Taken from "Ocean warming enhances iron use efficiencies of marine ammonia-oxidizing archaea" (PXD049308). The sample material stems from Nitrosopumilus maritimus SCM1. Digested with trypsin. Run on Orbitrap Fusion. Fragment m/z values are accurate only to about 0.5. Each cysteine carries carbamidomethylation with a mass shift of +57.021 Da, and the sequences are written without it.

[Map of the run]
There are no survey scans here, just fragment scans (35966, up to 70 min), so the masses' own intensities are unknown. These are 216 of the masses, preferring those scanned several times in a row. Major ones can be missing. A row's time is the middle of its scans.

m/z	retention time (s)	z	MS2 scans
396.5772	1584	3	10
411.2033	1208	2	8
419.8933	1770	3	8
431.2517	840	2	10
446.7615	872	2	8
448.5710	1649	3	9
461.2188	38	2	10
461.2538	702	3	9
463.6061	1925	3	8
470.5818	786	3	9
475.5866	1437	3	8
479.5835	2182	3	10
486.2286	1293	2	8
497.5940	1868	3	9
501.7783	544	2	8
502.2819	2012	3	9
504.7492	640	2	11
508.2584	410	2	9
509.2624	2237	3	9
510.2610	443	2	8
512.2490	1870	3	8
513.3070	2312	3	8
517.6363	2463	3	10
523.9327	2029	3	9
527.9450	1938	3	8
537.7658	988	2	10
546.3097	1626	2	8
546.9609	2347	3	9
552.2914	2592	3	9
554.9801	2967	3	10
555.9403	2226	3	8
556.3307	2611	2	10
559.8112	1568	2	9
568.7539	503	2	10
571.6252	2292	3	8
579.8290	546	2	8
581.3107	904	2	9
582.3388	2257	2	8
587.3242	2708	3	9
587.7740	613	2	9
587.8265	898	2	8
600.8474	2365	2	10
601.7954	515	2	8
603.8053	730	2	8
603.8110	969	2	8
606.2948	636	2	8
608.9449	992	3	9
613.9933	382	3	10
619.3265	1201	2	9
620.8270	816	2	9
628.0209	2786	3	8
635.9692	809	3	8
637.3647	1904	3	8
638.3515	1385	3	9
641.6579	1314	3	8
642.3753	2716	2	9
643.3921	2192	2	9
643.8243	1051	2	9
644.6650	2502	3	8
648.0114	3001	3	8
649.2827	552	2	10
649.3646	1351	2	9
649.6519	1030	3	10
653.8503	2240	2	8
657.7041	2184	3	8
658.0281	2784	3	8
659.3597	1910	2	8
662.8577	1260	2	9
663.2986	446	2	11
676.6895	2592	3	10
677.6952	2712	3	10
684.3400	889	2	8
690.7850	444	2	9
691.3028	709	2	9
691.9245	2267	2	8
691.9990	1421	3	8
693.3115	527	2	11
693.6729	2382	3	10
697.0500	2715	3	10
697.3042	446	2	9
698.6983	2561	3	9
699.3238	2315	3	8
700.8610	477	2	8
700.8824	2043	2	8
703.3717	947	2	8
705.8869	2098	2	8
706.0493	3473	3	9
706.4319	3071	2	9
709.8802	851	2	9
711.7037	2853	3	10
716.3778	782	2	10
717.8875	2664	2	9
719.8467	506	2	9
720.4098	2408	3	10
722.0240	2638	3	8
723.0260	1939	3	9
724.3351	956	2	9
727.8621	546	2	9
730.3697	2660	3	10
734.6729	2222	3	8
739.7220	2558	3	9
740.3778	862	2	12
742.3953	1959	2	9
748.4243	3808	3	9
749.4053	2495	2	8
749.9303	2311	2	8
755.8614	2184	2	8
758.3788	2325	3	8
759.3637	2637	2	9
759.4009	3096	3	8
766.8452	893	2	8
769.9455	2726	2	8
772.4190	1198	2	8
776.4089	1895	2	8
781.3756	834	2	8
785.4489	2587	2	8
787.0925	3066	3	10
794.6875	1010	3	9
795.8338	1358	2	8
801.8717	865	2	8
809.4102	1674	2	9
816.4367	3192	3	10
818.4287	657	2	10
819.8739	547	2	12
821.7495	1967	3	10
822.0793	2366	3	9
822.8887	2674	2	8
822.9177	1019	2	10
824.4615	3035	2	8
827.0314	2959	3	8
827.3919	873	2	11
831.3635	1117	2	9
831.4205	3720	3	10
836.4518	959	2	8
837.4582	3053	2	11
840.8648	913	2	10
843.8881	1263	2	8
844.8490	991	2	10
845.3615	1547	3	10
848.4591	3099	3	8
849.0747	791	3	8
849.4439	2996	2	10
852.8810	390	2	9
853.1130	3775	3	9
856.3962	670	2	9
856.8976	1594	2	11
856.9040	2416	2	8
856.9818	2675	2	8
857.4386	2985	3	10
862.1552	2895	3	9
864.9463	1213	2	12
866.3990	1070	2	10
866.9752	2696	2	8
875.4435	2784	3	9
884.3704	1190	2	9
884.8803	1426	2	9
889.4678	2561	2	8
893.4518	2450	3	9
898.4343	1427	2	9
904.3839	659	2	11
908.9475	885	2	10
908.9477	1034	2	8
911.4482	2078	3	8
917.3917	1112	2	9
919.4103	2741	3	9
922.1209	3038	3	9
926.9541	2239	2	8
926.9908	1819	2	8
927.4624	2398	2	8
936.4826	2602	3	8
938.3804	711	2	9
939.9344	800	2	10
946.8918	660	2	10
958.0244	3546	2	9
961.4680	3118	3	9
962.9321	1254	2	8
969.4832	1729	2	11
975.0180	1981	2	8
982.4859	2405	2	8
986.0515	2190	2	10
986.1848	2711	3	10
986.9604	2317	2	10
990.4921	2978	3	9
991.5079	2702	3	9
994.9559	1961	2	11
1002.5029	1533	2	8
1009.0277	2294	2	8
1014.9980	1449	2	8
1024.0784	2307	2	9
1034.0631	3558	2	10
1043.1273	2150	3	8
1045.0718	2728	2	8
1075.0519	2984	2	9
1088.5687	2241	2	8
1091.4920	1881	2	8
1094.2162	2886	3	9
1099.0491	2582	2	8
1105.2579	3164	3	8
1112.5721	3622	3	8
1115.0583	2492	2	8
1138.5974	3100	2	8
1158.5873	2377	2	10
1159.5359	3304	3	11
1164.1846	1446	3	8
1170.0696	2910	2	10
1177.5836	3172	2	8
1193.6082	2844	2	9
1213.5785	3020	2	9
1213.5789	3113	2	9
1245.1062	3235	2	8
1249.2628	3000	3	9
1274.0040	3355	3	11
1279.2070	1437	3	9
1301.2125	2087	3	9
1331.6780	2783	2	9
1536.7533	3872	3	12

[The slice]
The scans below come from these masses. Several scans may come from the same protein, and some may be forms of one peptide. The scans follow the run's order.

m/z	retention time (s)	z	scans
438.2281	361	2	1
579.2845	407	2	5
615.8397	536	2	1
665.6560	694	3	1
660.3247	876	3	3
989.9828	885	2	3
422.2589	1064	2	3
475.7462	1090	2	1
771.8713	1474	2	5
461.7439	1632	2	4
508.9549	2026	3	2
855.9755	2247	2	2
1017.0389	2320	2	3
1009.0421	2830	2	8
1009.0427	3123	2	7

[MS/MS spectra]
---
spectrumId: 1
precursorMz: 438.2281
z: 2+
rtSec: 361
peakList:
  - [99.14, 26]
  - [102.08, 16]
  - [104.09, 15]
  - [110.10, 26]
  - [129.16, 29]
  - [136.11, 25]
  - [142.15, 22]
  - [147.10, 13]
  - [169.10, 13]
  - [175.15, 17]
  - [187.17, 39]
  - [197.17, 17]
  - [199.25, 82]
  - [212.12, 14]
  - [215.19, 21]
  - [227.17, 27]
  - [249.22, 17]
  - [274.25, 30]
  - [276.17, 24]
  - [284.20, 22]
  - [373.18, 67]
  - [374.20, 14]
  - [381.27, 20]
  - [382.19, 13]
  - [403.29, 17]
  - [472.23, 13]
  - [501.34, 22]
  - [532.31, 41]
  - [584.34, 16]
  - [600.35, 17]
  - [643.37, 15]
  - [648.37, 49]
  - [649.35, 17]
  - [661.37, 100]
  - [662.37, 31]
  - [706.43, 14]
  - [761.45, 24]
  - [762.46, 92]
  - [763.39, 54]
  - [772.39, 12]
Fragment matches: 175.15 is y1 +R, 274.25 is y2 +V, 403.29 is y3 +E, 532.31 is y4 +E, 661.37 is y5 +E, 762.46 is y6 +T, 215.19 is b2 +LT, 643.37 is y5-H2O, 197.17 is b2-H2O, 584.34 is b5-H2O, 187.17 is a2, 662.37 is y5+i, 763.39 is y6+i
Likeliest peptide: LTEEEVR (99%)

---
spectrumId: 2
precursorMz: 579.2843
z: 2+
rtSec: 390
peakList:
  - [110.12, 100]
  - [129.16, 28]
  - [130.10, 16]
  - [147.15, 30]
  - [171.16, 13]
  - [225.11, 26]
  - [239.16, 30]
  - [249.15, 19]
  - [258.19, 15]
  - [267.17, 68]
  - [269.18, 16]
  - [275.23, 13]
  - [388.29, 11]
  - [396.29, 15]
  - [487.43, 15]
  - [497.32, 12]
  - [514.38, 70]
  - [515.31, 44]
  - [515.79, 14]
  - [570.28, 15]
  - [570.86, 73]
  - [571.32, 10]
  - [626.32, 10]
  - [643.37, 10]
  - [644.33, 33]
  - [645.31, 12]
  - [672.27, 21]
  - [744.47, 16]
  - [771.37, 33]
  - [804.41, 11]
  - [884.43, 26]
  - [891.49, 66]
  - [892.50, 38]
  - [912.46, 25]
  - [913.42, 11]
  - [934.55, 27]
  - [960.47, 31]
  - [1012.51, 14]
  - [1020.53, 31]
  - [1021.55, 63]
Fragment matches: 147.15 is y1 +K, 514.38 is y5, 643.37 is y6 +E, 744.47 is y7 +T, 891.49 is y8 +F, 1020.53 is y9 +E, 267.17 is b2 +HE, 644.33 is b5 +FTE, 912.46 is b8 +PGN, 129.16 is y1-H2O, 249.15 is b2-H2O, 396.29 is b3-H2O, 626.32 is b5-H2O, 239.16 is a2, 884.43 is a8, 497.32 is b4-H2O or y5-NH3, 570.28 is p-H2O(2+), 645.31 is b5+i, 892.50 is y8+i, 913.42 is b8+i
Likeliest peptide: HEFTEPGNVK (99%)

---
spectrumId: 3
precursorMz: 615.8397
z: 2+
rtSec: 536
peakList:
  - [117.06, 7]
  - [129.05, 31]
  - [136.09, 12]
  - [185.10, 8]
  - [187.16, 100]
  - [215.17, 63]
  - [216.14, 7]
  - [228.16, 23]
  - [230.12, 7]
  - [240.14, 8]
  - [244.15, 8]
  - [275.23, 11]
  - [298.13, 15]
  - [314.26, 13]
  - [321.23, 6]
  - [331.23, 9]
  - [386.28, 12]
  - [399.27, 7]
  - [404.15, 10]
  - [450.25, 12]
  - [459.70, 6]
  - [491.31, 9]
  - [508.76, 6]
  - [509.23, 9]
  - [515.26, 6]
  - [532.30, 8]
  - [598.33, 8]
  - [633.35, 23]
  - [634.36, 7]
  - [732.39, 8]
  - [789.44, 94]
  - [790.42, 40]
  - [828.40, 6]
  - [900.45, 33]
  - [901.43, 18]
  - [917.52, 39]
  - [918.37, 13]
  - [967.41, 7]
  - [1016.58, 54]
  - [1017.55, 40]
Fragment matches: 275.23 is y2 +QK, 404.15 is y3 +E, 532.30 is y4 +Q, 633.35 is y5 +T, 732.39 is y6 +V, 789.44 is y7 +G, 917.52 is y8 +Q, 1016.58 is y9 +V, 509.23 is y9(2+), 215.17 is b2 +TI, 314.26 is b3 +V, 598.33 is b6 +QGV, 129.05 is y1-H2O, 515.26 is y4-NH3, 900.45 is y8-NH3, 450.25 is y8-H2O(2+), 187.16 is a2, 386.28 is y3-H2O or y7-H2O(2+), 634.36 is y5+i, 790.42 is y7+i, 901.43 is y8-NH3+i, 918.37 is y8+i, 1017.55 is y9+i
Likeliest peptide: TIVQGVTQEQK (99%)

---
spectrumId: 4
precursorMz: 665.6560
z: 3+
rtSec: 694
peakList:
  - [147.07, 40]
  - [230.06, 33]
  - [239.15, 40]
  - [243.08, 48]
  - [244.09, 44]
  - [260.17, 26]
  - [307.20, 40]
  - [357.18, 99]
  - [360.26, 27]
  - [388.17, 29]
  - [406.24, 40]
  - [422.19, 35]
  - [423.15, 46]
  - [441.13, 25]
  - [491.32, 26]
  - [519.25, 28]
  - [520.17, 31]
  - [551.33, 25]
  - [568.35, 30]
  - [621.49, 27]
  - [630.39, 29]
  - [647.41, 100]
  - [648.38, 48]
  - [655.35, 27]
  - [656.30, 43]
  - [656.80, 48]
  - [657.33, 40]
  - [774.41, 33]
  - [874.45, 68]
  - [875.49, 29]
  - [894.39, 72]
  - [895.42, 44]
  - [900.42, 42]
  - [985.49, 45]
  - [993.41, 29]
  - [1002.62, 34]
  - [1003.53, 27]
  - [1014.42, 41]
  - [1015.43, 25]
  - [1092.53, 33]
Fragment matches: 147.07 is y1 +K, 260.17 is y2 +L, 357.18 is y3 +P, 874.45 is y8, 1002.62 is y9 +Q, 551.33 is y10(2+) +V, 568.35 is b4, 894.39 is b7 +PDN, 993.41 is b8 +V, 655.35 is b11(2+) +QTS, 388.17 is b3-NH3, 230.06 is a2, 875.49 is y8+i, 895.42 is b7+i, 1003.53 is y9+i
Likeliest peptide: KEM[Oxidation]YPDNVQTSSQNPLK (99%)

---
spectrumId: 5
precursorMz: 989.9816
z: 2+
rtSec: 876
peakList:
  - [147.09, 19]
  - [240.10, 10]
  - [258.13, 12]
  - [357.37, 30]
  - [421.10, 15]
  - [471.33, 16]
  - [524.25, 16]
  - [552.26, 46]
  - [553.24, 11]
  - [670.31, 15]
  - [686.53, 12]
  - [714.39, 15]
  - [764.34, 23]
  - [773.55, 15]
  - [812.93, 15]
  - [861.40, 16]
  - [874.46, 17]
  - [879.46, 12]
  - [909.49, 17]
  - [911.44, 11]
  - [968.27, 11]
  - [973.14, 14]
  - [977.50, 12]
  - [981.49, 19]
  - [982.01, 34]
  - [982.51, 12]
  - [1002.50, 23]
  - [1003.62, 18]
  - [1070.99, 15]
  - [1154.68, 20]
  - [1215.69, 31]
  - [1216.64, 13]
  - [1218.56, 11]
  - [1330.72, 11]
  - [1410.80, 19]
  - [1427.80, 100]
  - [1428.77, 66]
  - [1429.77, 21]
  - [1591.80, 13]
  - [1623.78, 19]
Relative to scan 4, the neutral mass is about 16.00 Da lighter. Shared peaks include that scan's y1, y3, y8 and y9. Moved by the same mass: scan 4's b4 to 552.26, b8 to 977.50.
Fragment matches: 147.09 is y1 +K, 357.37 is y3 +PL, 471.33 is y4 +N, 686.53 is y6 +SQ, 773.55 is y7 +S, 874.46 is y8 +T, 1002.50 is y9 +Q, 1215.69 is y11 +NV, 1330.72 is y12 +D, 1427.80 is y13 +P, 714.39 is y13(2+), 258.13 is b2 +KE, 552.26 is b4 +MY, 764.34 is b6 +PD, 977.50 is b8 +NV, 1410.80 is y13-NH3, 240.10 is b2-H2O, 861.40 is b7-NH3, 524.25 is a4, 553.24 is b4+i, 1003.62 is y9+i, 1216.64 is y11+i, 1428.77 is y13+i
Likeliest peptide: KEMYPDNVQTSSQNPLK (99%)

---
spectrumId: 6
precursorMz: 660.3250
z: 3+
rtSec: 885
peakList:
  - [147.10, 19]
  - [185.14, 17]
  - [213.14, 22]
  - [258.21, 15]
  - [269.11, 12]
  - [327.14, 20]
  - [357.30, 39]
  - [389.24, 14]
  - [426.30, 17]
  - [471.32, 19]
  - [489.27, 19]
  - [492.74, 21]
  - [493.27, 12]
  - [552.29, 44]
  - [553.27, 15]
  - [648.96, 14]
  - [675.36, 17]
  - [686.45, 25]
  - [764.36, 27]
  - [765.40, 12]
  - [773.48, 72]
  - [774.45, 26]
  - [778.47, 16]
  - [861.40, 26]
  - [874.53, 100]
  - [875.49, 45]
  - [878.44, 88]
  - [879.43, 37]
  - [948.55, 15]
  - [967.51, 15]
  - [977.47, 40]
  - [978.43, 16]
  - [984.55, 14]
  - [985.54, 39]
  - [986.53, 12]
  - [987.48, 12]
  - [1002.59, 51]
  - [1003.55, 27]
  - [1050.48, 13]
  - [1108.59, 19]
Same neutral mass as scan 5, in a different charge state and at about the same time. Recurring here: scan 5's b8, y1, y3, y4, y6, y7, y8 and y9.
Fragment matches: 147.10 is y1 +K, 357.30 is y3 +PL, 471.32 is y4 +N, 686.45 is y6 +SQ, 773.48 is y7 +S, 874.53 is y8 +T, 1002.59 is y9 +Q, 258.21 is b2 +KE, 389.24 is b3 +M, 552.29 is b4 +Y, 764.36 is b6 +PD, 878.44 is b7 +N, 977.47 is b8 +V, 489.27 is b8(2+), 984.55 is y9-H2O, 985.54 is y9-NH3, 861.40 is b7-NH3 or y15(2+), 765.40 is b6+i, 774.45 is y7+i, 875.49 is y8+i, 879.43 is b7+i, 978.43 is b8+i, 986.53 is y9-NH3+i, 1003.55 is y9+i
Likeliest peptide: KEMYPDNVQTSSQNPLK (99%)

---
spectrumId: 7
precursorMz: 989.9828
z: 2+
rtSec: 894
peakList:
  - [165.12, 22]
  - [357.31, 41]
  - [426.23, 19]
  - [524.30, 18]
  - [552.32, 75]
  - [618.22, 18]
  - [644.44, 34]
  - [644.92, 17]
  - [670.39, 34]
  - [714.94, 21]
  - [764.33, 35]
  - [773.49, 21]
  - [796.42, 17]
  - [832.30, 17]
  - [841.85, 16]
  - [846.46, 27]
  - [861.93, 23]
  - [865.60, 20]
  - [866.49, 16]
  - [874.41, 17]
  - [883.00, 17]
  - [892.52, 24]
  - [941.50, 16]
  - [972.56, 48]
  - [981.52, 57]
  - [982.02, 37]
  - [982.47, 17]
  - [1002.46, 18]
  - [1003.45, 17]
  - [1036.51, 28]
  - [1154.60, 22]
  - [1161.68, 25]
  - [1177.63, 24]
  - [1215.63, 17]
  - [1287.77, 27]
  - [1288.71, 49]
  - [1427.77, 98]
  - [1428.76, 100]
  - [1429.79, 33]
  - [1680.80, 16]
The same neutral mass as scan 6, at another charge and at about the same time. Recurring here: that scan's b4, b6, y3, y7, y8 and y9.
Fragment matches: 357.31 is y3 +PLK, 773.49 is y7, 874.41 is y8 +T, 1002.46 is y9 +Q, 1215.63 is y11 +NV, 1427.77 is y13 +PD, 552.32 is b4, 764.33 is b6 +PD, 524.30 is a4, 1428.76 is y13+i
Likeliest peptide: KEMYPDNVQTSSQNPLK (90%)

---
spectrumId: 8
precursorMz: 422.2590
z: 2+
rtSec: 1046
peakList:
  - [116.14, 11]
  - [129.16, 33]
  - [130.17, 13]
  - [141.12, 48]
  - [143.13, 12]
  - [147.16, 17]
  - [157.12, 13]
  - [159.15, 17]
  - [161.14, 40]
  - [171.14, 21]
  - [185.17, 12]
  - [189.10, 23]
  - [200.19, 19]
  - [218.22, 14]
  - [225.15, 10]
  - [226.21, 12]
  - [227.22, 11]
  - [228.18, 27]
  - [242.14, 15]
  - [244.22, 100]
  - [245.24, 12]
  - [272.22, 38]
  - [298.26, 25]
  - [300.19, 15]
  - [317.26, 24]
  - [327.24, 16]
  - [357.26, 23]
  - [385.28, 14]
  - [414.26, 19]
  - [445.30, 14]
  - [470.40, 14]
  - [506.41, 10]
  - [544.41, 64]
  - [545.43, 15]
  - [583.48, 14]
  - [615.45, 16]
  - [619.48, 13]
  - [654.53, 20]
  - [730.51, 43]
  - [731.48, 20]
Fragment matches: 147.16 is y1 +K, 218.22 is y2 +A, 317.26 is y3 +V, 445.30 is y4 +Q, 544.41 is y5 +V, 730.51 is y6 +W, 300.19 is b2 +IW, 129.16 is y1-H2O, 200.19 is y2-H2O, 272.22 is a2, 159.15 is imm. W, 545.43 is y5+i, 731.48 is y6+i
Likeliest peptide: IWVQVAK (99%)

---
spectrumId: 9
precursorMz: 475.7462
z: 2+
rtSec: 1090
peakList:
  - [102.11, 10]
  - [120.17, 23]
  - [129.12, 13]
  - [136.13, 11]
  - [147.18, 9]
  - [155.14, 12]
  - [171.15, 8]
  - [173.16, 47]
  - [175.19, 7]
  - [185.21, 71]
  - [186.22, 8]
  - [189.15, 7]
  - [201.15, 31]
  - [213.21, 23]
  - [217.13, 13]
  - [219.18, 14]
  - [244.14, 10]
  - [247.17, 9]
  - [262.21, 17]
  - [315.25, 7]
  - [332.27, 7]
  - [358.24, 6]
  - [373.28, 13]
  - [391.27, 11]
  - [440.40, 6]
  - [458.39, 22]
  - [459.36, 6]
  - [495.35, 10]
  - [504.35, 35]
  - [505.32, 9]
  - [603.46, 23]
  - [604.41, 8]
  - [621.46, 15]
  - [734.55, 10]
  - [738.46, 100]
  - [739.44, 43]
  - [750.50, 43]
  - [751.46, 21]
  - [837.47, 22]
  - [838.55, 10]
Fragment matches: 147.18 is y1 +K, 262.21 is y2 +D, 391.27 is y3 +E, 504.35 is y4 +L, 603.46 is y5 +V, 750.50 is y6 +F, 440.40 is y7(2+) +E, 201.15 is b2 +AE, 129.12 is y1-H2O, 373.28 is y3-H2O, 173.16 is a2, 120.17 is imm. F, 505.32 is y4+i, 604.41 is y5+i, 751.46 is y6+i
Likeliest peptide: AEFVLEDK (99%)

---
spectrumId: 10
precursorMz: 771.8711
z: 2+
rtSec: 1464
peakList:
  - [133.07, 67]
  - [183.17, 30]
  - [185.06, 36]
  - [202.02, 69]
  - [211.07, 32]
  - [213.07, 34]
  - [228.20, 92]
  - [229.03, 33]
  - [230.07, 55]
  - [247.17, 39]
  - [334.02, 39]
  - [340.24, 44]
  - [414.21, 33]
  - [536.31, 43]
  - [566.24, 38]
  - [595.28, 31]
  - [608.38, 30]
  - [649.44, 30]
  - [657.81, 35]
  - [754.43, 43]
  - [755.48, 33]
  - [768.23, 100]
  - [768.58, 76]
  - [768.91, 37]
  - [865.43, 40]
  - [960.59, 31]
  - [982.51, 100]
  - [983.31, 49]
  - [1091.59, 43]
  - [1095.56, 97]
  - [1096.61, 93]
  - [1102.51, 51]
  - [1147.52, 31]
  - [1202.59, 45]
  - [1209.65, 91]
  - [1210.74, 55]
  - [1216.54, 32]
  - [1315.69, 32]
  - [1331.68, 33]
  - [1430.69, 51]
Fragment matches: 133.07 is y1 +N, 247.17 is y2 +N, 334.02 is y3 +S, 1315.69 is y11, 228.20 is b2 +LN, 982.51 is b8, 1095.56 is b9 +L, 1209.65 is b10 +N, 983.31 is b8+i, 1210.74 is b10+i
Likeliest peptide: LNFQLHNDLNSNN (99%)

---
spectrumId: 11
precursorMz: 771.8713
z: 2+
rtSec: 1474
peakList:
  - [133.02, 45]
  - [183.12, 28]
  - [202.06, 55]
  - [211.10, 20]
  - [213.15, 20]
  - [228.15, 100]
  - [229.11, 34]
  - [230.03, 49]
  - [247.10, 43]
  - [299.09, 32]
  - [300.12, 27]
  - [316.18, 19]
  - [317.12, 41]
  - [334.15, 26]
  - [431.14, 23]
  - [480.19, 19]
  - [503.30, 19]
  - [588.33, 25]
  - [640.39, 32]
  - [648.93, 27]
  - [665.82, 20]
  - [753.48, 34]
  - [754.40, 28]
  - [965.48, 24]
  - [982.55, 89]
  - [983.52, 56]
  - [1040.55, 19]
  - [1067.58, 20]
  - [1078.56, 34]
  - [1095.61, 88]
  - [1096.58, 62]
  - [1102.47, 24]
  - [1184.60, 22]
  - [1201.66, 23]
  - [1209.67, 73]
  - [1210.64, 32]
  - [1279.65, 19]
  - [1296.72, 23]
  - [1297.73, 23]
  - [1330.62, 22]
The same precursor as scan 10 and at about the same time. Shared peaks include that scan's b2, b8, b9, b10, y1, y2 and y3.
Fragment matches: 133.02 is y1 +N, 247.10 is y2 +N, 334.15 is y3 +S, 1040.55 is y9, 228.15 is b2 +LN, 503.30 is b4 +FQ, 753.48 is b6 +LH, 982.55 is b8 +ND, 1095.61 is b9 +L, 1209.67 is b10 +N, 1296.72 is b11 +S, 648.93 is b11(2+), 316.18 is y3-H2O, 317.12 is y3-NH3, 431.14 is y4-NH3, 211.10 is b2-NH3, 965.48 is b8-NH3, 1078.56 is b9-NH3, 1279.65 is b11-NH3, 588.33 is a5, 1067.58 is a9, 983.52 is b8+i, 1096.58 is b9+i, 1210.64 is b10+i
Likeliest peptide: LNFQLHNDLNSNN (99%)

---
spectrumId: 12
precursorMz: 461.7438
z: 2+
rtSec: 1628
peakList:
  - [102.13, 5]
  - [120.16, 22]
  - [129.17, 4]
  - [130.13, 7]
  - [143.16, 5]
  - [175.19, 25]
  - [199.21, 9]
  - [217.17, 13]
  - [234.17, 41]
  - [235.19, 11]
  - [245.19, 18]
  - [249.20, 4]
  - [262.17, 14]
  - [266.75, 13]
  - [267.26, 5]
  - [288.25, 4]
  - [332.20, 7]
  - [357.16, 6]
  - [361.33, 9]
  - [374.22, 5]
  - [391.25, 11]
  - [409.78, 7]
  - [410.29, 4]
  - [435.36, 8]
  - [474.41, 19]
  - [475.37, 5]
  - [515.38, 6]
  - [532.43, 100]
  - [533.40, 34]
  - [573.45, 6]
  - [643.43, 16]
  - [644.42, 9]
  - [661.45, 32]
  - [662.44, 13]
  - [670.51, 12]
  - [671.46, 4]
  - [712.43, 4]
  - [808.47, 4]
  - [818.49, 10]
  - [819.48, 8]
Fragment matches: 175.19 is y1 +R, 288.25 is y2 +I, 435.36 is y3 +F, 532.43 is y4 +P, 266.75 is y4(2+), 661.45 is y5 +E, 808.47 is y6 +F, 262.17 is b2 +NF, 391.25 is b3 +E, 515.38 is y4-NH3, 643.43 is y5-H2O, 245.19 is b2-NH3, 374.22 is b3-NH3, 234.17 is a2, 120.16 is imm. F, 533.40 is y4+i, 662.44 is y5+i
Likeliest peptide: NFEPFIR (99%)

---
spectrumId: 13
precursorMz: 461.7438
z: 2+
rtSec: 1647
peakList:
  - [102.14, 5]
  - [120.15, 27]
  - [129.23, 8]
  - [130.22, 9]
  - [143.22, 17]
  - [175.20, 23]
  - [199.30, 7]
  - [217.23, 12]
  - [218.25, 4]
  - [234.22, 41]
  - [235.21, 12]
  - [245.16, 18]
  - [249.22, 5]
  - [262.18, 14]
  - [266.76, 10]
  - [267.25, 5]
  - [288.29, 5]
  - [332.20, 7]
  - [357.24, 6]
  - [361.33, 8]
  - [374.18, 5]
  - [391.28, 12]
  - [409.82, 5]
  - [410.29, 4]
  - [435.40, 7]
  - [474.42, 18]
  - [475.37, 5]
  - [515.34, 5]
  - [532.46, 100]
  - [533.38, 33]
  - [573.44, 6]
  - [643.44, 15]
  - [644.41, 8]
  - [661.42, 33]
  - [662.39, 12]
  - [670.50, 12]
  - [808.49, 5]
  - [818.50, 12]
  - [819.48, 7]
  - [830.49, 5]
The same precursor as scan 12 and at about the same time. Recurring here: that scan's b3, y1, y2, y3, y4, y4(2+), y5 and y6.
Fragment matches: 175.20 is y1 +R, 288.29 is y2 +I, 435.40 is y3 +F, 532.46 is y4 +P, 266.76 is y4(2+), 661.42 is y5 +E, 808.49 is y6 +F, 262.18 is b2 +NF, 391.28 is b3 +E, 515.34 is y4-NH3, 643.44 is y5-H2O, 245.16 is b2-NH3, 374.18 is b3-NH3, 234.22 is a2, 120.15 is imm. F, 533.38 is y4+i, 662.39 is y5+i
Likeliest peptide: NFEPFIR (99%)

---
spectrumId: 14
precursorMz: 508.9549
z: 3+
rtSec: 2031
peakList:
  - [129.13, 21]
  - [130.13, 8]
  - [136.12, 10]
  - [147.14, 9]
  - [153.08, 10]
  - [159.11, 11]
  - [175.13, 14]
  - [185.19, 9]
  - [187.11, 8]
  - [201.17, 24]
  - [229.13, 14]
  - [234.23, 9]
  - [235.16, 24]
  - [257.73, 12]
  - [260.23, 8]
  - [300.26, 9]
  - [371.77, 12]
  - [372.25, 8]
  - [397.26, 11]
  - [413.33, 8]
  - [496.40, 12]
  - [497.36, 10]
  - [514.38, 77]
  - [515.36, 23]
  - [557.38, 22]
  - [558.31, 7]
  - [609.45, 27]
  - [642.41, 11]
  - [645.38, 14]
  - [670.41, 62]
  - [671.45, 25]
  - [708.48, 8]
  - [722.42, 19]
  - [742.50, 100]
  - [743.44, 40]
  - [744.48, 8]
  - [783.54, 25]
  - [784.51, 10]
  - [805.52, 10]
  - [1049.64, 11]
Fragment matches: 175.13 is y1 +R, 514.38 is y4 +PIE, 257.73 is y4(2+), 645.38 is y5 +M, 742.50 is y6 +P, 371.77 is y6(2+), 187.11 is b3(2+) +KED, 557.38 is b5 +LA, 670.41 is b6 +L, 783.54 is b7 +I, 496.40 is y4-H2O, 515.36 is y4+i, 558.31 is b5+i, 671.45 is b6+i, 743.44 is y6+i, 784.51 is b7+i
Likeliest peptide: KEDLALIPMPIER (99%)

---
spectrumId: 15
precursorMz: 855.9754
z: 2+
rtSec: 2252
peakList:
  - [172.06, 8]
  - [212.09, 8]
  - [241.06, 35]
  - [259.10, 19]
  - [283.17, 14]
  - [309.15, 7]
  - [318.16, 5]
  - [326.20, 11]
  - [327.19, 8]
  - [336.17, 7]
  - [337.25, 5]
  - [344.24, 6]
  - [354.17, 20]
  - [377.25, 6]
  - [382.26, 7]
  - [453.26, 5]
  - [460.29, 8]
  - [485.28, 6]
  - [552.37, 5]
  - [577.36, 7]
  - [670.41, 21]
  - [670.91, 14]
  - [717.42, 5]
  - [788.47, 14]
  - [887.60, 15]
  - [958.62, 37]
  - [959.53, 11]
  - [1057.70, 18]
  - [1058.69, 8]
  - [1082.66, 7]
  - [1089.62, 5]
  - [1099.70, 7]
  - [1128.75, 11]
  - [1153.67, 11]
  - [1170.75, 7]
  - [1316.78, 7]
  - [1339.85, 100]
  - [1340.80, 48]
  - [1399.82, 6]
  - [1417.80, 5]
Fragment matches: 377.25 is y3 +TEK, 717.42 is y6 +NII, 788.47 is y7 +A, 887.60 is y8 +V, 958.62 is y9 +A, 1057.70 is y10 +V, 1128.75 is y11 +A, 1339.85 is y13 +PN, 670.41 is y13(2+), 172.06 is b2 +GN, 259.10 is b3 +S, 241.06 is b3-H2O, 354.17 is b4-H2O, 1316.78 is b14-H2O, 1417.80 is b15-H2O, 344.24 is a4, 959.53 is y9+i, 1058.69 is y10+i, 1340.80 is y13+i
Likeliest peptide: GNSIPNAVAVANIITEK (99%)

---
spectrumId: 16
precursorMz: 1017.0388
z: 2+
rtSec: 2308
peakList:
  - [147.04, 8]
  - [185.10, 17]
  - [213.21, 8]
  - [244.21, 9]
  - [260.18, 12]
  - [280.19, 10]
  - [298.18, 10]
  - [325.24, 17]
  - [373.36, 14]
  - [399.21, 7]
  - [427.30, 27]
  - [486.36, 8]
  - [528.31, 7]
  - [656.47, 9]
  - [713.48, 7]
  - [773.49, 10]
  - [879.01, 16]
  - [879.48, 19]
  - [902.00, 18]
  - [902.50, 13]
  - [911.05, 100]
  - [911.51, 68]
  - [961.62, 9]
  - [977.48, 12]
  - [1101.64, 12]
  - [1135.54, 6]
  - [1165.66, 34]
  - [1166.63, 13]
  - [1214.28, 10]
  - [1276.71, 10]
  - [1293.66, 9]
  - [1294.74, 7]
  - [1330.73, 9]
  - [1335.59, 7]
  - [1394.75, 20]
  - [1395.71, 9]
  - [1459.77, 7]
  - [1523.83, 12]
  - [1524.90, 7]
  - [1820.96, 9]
Fragment matches: 147.04 is y1 +K, 260.18 is y2 +L, 373.36 is y3 +L, 486.36 is y4 +I, 773.49 is y7 +SAE, 977.48 is y9 +GM[Oxidation], 1165.66 is y11 +GM, 1293.66 is y12 +Q, 1394.75 is y13 +T, 1523.83 is y14 +E, 1820.96 is y17 +PSL, 911.05 is y17(2+), 213.21 is b2 +IV, 1276.71 is y12-NH3, 902.00 is y17-H2O(2+), 1330.73 is b13-NH3, 185.10 is a2, 1166.63 is y11+i, 1294.74 is y12+i, 1395.71 is y13+i, 1524.90 is y14+i
Likeliest peptide: IVPSLETQGMGM[Oxidation]SAEILLK (70%); or IVPSLETQGM[Oxidation]GMSAEILLK (25%)
The peaks do not settle the modification site.

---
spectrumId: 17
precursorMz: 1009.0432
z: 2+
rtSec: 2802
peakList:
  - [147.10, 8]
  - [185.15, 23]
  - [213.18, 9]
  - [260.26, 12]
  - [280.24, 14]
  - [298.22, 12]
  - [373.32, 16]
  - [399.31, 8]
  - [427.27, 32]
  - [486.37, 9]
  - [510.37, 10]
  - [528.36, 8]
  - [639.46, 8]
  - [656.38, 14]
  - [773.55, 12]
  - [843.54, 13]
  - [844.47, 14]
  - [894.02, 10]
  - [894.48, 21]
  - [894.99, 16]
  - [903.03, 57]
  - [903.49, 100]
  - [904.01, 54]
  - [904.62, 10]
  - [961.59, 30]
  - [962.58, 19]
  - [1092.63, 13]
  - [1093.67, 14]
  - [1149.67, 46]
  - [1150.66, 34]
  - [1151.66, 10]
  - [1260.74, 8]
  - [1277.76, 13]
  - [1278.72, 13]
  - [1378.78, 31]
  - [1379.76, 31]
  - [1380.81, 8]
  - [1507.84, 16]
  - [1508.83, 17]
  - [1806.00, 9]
Fragment matches: 147.10 is y1 +K, 260.26 is y2 +L, 373.32 is y3 +L, 486.37 is y4 +I, 773.55 is y7 +SAE, 904.62 is y8 +M, 961.59 is y9 +G, 1092.63 is y10 +M, 1149.67 is y11 +G, 1277.76 is y12 +Q, 1378.78 is y13 +T, 1507.84 is y14 +E, 903.03 is y17(2+) +PSL, 213.18 is b2 +IV, 510.37 is b5 +PSL, 639.46 is b6 +E, 1260.74 is y12-NH3, 894.02 is y17-H2O(2+), 185.15 is a2, 962.58 is y9+i, 1150.66 is y11+i, 1278.72 is y12+i, 1379.76 is y13+i, 1508.83 is y14+i
Likeliest peptide: IVPSLETQGMGMSAEILLK (99%)

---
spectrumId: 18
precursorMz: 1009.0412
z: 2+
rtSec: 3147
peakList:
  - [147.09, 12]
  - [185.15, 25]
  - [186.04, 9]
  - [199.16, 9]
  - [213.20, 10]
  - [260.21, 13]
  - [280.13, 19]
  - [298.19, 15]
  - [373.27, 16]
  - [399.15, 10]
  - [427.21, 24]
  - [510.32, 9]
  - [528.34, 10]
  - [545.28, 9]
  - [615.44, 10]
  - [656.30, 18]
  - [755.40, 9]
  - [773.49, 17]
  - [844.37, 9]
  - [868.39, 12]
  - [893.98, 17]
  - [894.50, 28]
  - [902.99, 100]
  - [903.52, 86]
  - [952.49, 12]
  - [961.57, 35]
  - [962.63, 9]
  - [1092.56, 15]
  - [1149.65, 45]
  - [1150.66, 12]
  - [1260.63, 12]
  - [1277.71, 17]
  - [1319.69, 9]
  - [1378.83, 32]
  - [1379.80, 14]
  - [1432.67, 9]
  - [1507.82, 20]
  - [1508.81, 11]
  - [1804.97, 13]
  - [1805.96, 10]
The same precursor as scan 17, but 6 min later. Recurring here: scan 17's y7, y9, y10, y11, y12, y13, y14 and y17(2+).
Fragment matches: 147.09 is y1 +K, 260.21 is y2 +L, 373.27 is y3 +L, 615.44 is y5 +EI, 773.49 is y7 +SA, 961.57 is y9 +GM, 1092.56 is y10 +M, 1149.65 is y11 +G, 1277.71 is y12 +Q, 1378.83 is y13 +T, 1507.82 is y14 +E, 1804.97 is y17 +PSL, 902.99 is y17(2+), 952.49 is y18(2+) +V, 213.20 is b2 +IV, 510.32 is b5 +PSL, 868.39 is b8 +ETQ, 755.40 is y7-H2O, 1260.63 is y12-NH3, 893.98 is y17-H2O(2+), 185.15 is a2, 962.63 is y9+i, 1150.66 is y11+i, 1379.80 is y13+i, 1508.81 is y14+i, 1805.96 is y17+i
Likeliest peptide: IVPSLETQGMGMSAEILLK (99%)

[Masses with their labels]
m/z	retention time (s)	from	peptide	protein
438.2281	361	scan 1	LTEEEVR	Uncharacterized protein (A9A3V4)
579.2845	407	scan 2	HEFTEPGNVK	Uncharacterized protein (A9A3V4)
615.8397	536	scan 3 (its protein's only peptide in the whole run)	TIVQGVTQEQK	Uncharacterized protein (A9A1C3) (rests on one peptide)
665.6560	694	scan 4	KEM[Oxidation]YPDNVQTSSQNPLK	Glycosyl transferase family 2 (A9A1U0)
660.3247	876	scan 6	KEMYPDNVQTSSQNPLK	Glycosyl transferase family 2 (A9A1U0)
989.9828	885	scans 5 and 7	KEMYPDNVQTSSQNPLK	Glycosyl transferase family 2 (A9A1U0)
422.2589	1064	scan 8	IWVQVAK	Uncharacterized protein (A9A3V4)
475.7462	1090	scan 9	AEFVLEDK	ef1b
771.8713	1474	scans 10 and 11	LNFQLHNDLNSNN	Glycosyl transferase family 2 (A9A1U0)
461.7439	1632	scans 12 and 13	NFEPFIR	Uncharacterized protein (A9A3V4)
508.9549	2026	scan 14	KEDLALIPMPIER	Gamma-glutamyltransferase (A9A3G8)
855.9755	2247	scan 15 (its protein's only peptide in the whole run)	GNSIPNAVAVANIITEK	Alba, DNA/RNA-binding protein (A9A2B8) (rests on one peptide)
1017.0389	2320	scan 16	IVPSLETQGMGM[Oxidation]SAEILLK (site uncertain)	Glycosyl transferase family 2 (A9A1U0)
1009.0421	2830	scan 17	IVPSLETQGMGMSAEILLK	Glycosyl transferase family 2 (A9A1U0)
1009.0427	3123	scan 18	IVPSLETQGMGMSAEILLK	Glycosyl transferase family 2 (A9A1U0)

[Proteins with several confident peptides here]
- Scans 1, 2, 8, 12 and 13: 4 peptides of Uncharacterized protein (Nmar_1758, A9A3V4). These scans cover residues 103-123 and 158-167 of its 178 residues.
- Scans 4, 5, 6, 7, 10, 11, 16, 17 and 18: 3 peptides of Glycosyl transferase family 2 (Nmar_0165, A9A1U0). These scans cover residues 176-194, 208-224 and 309-321 of its 321 residues.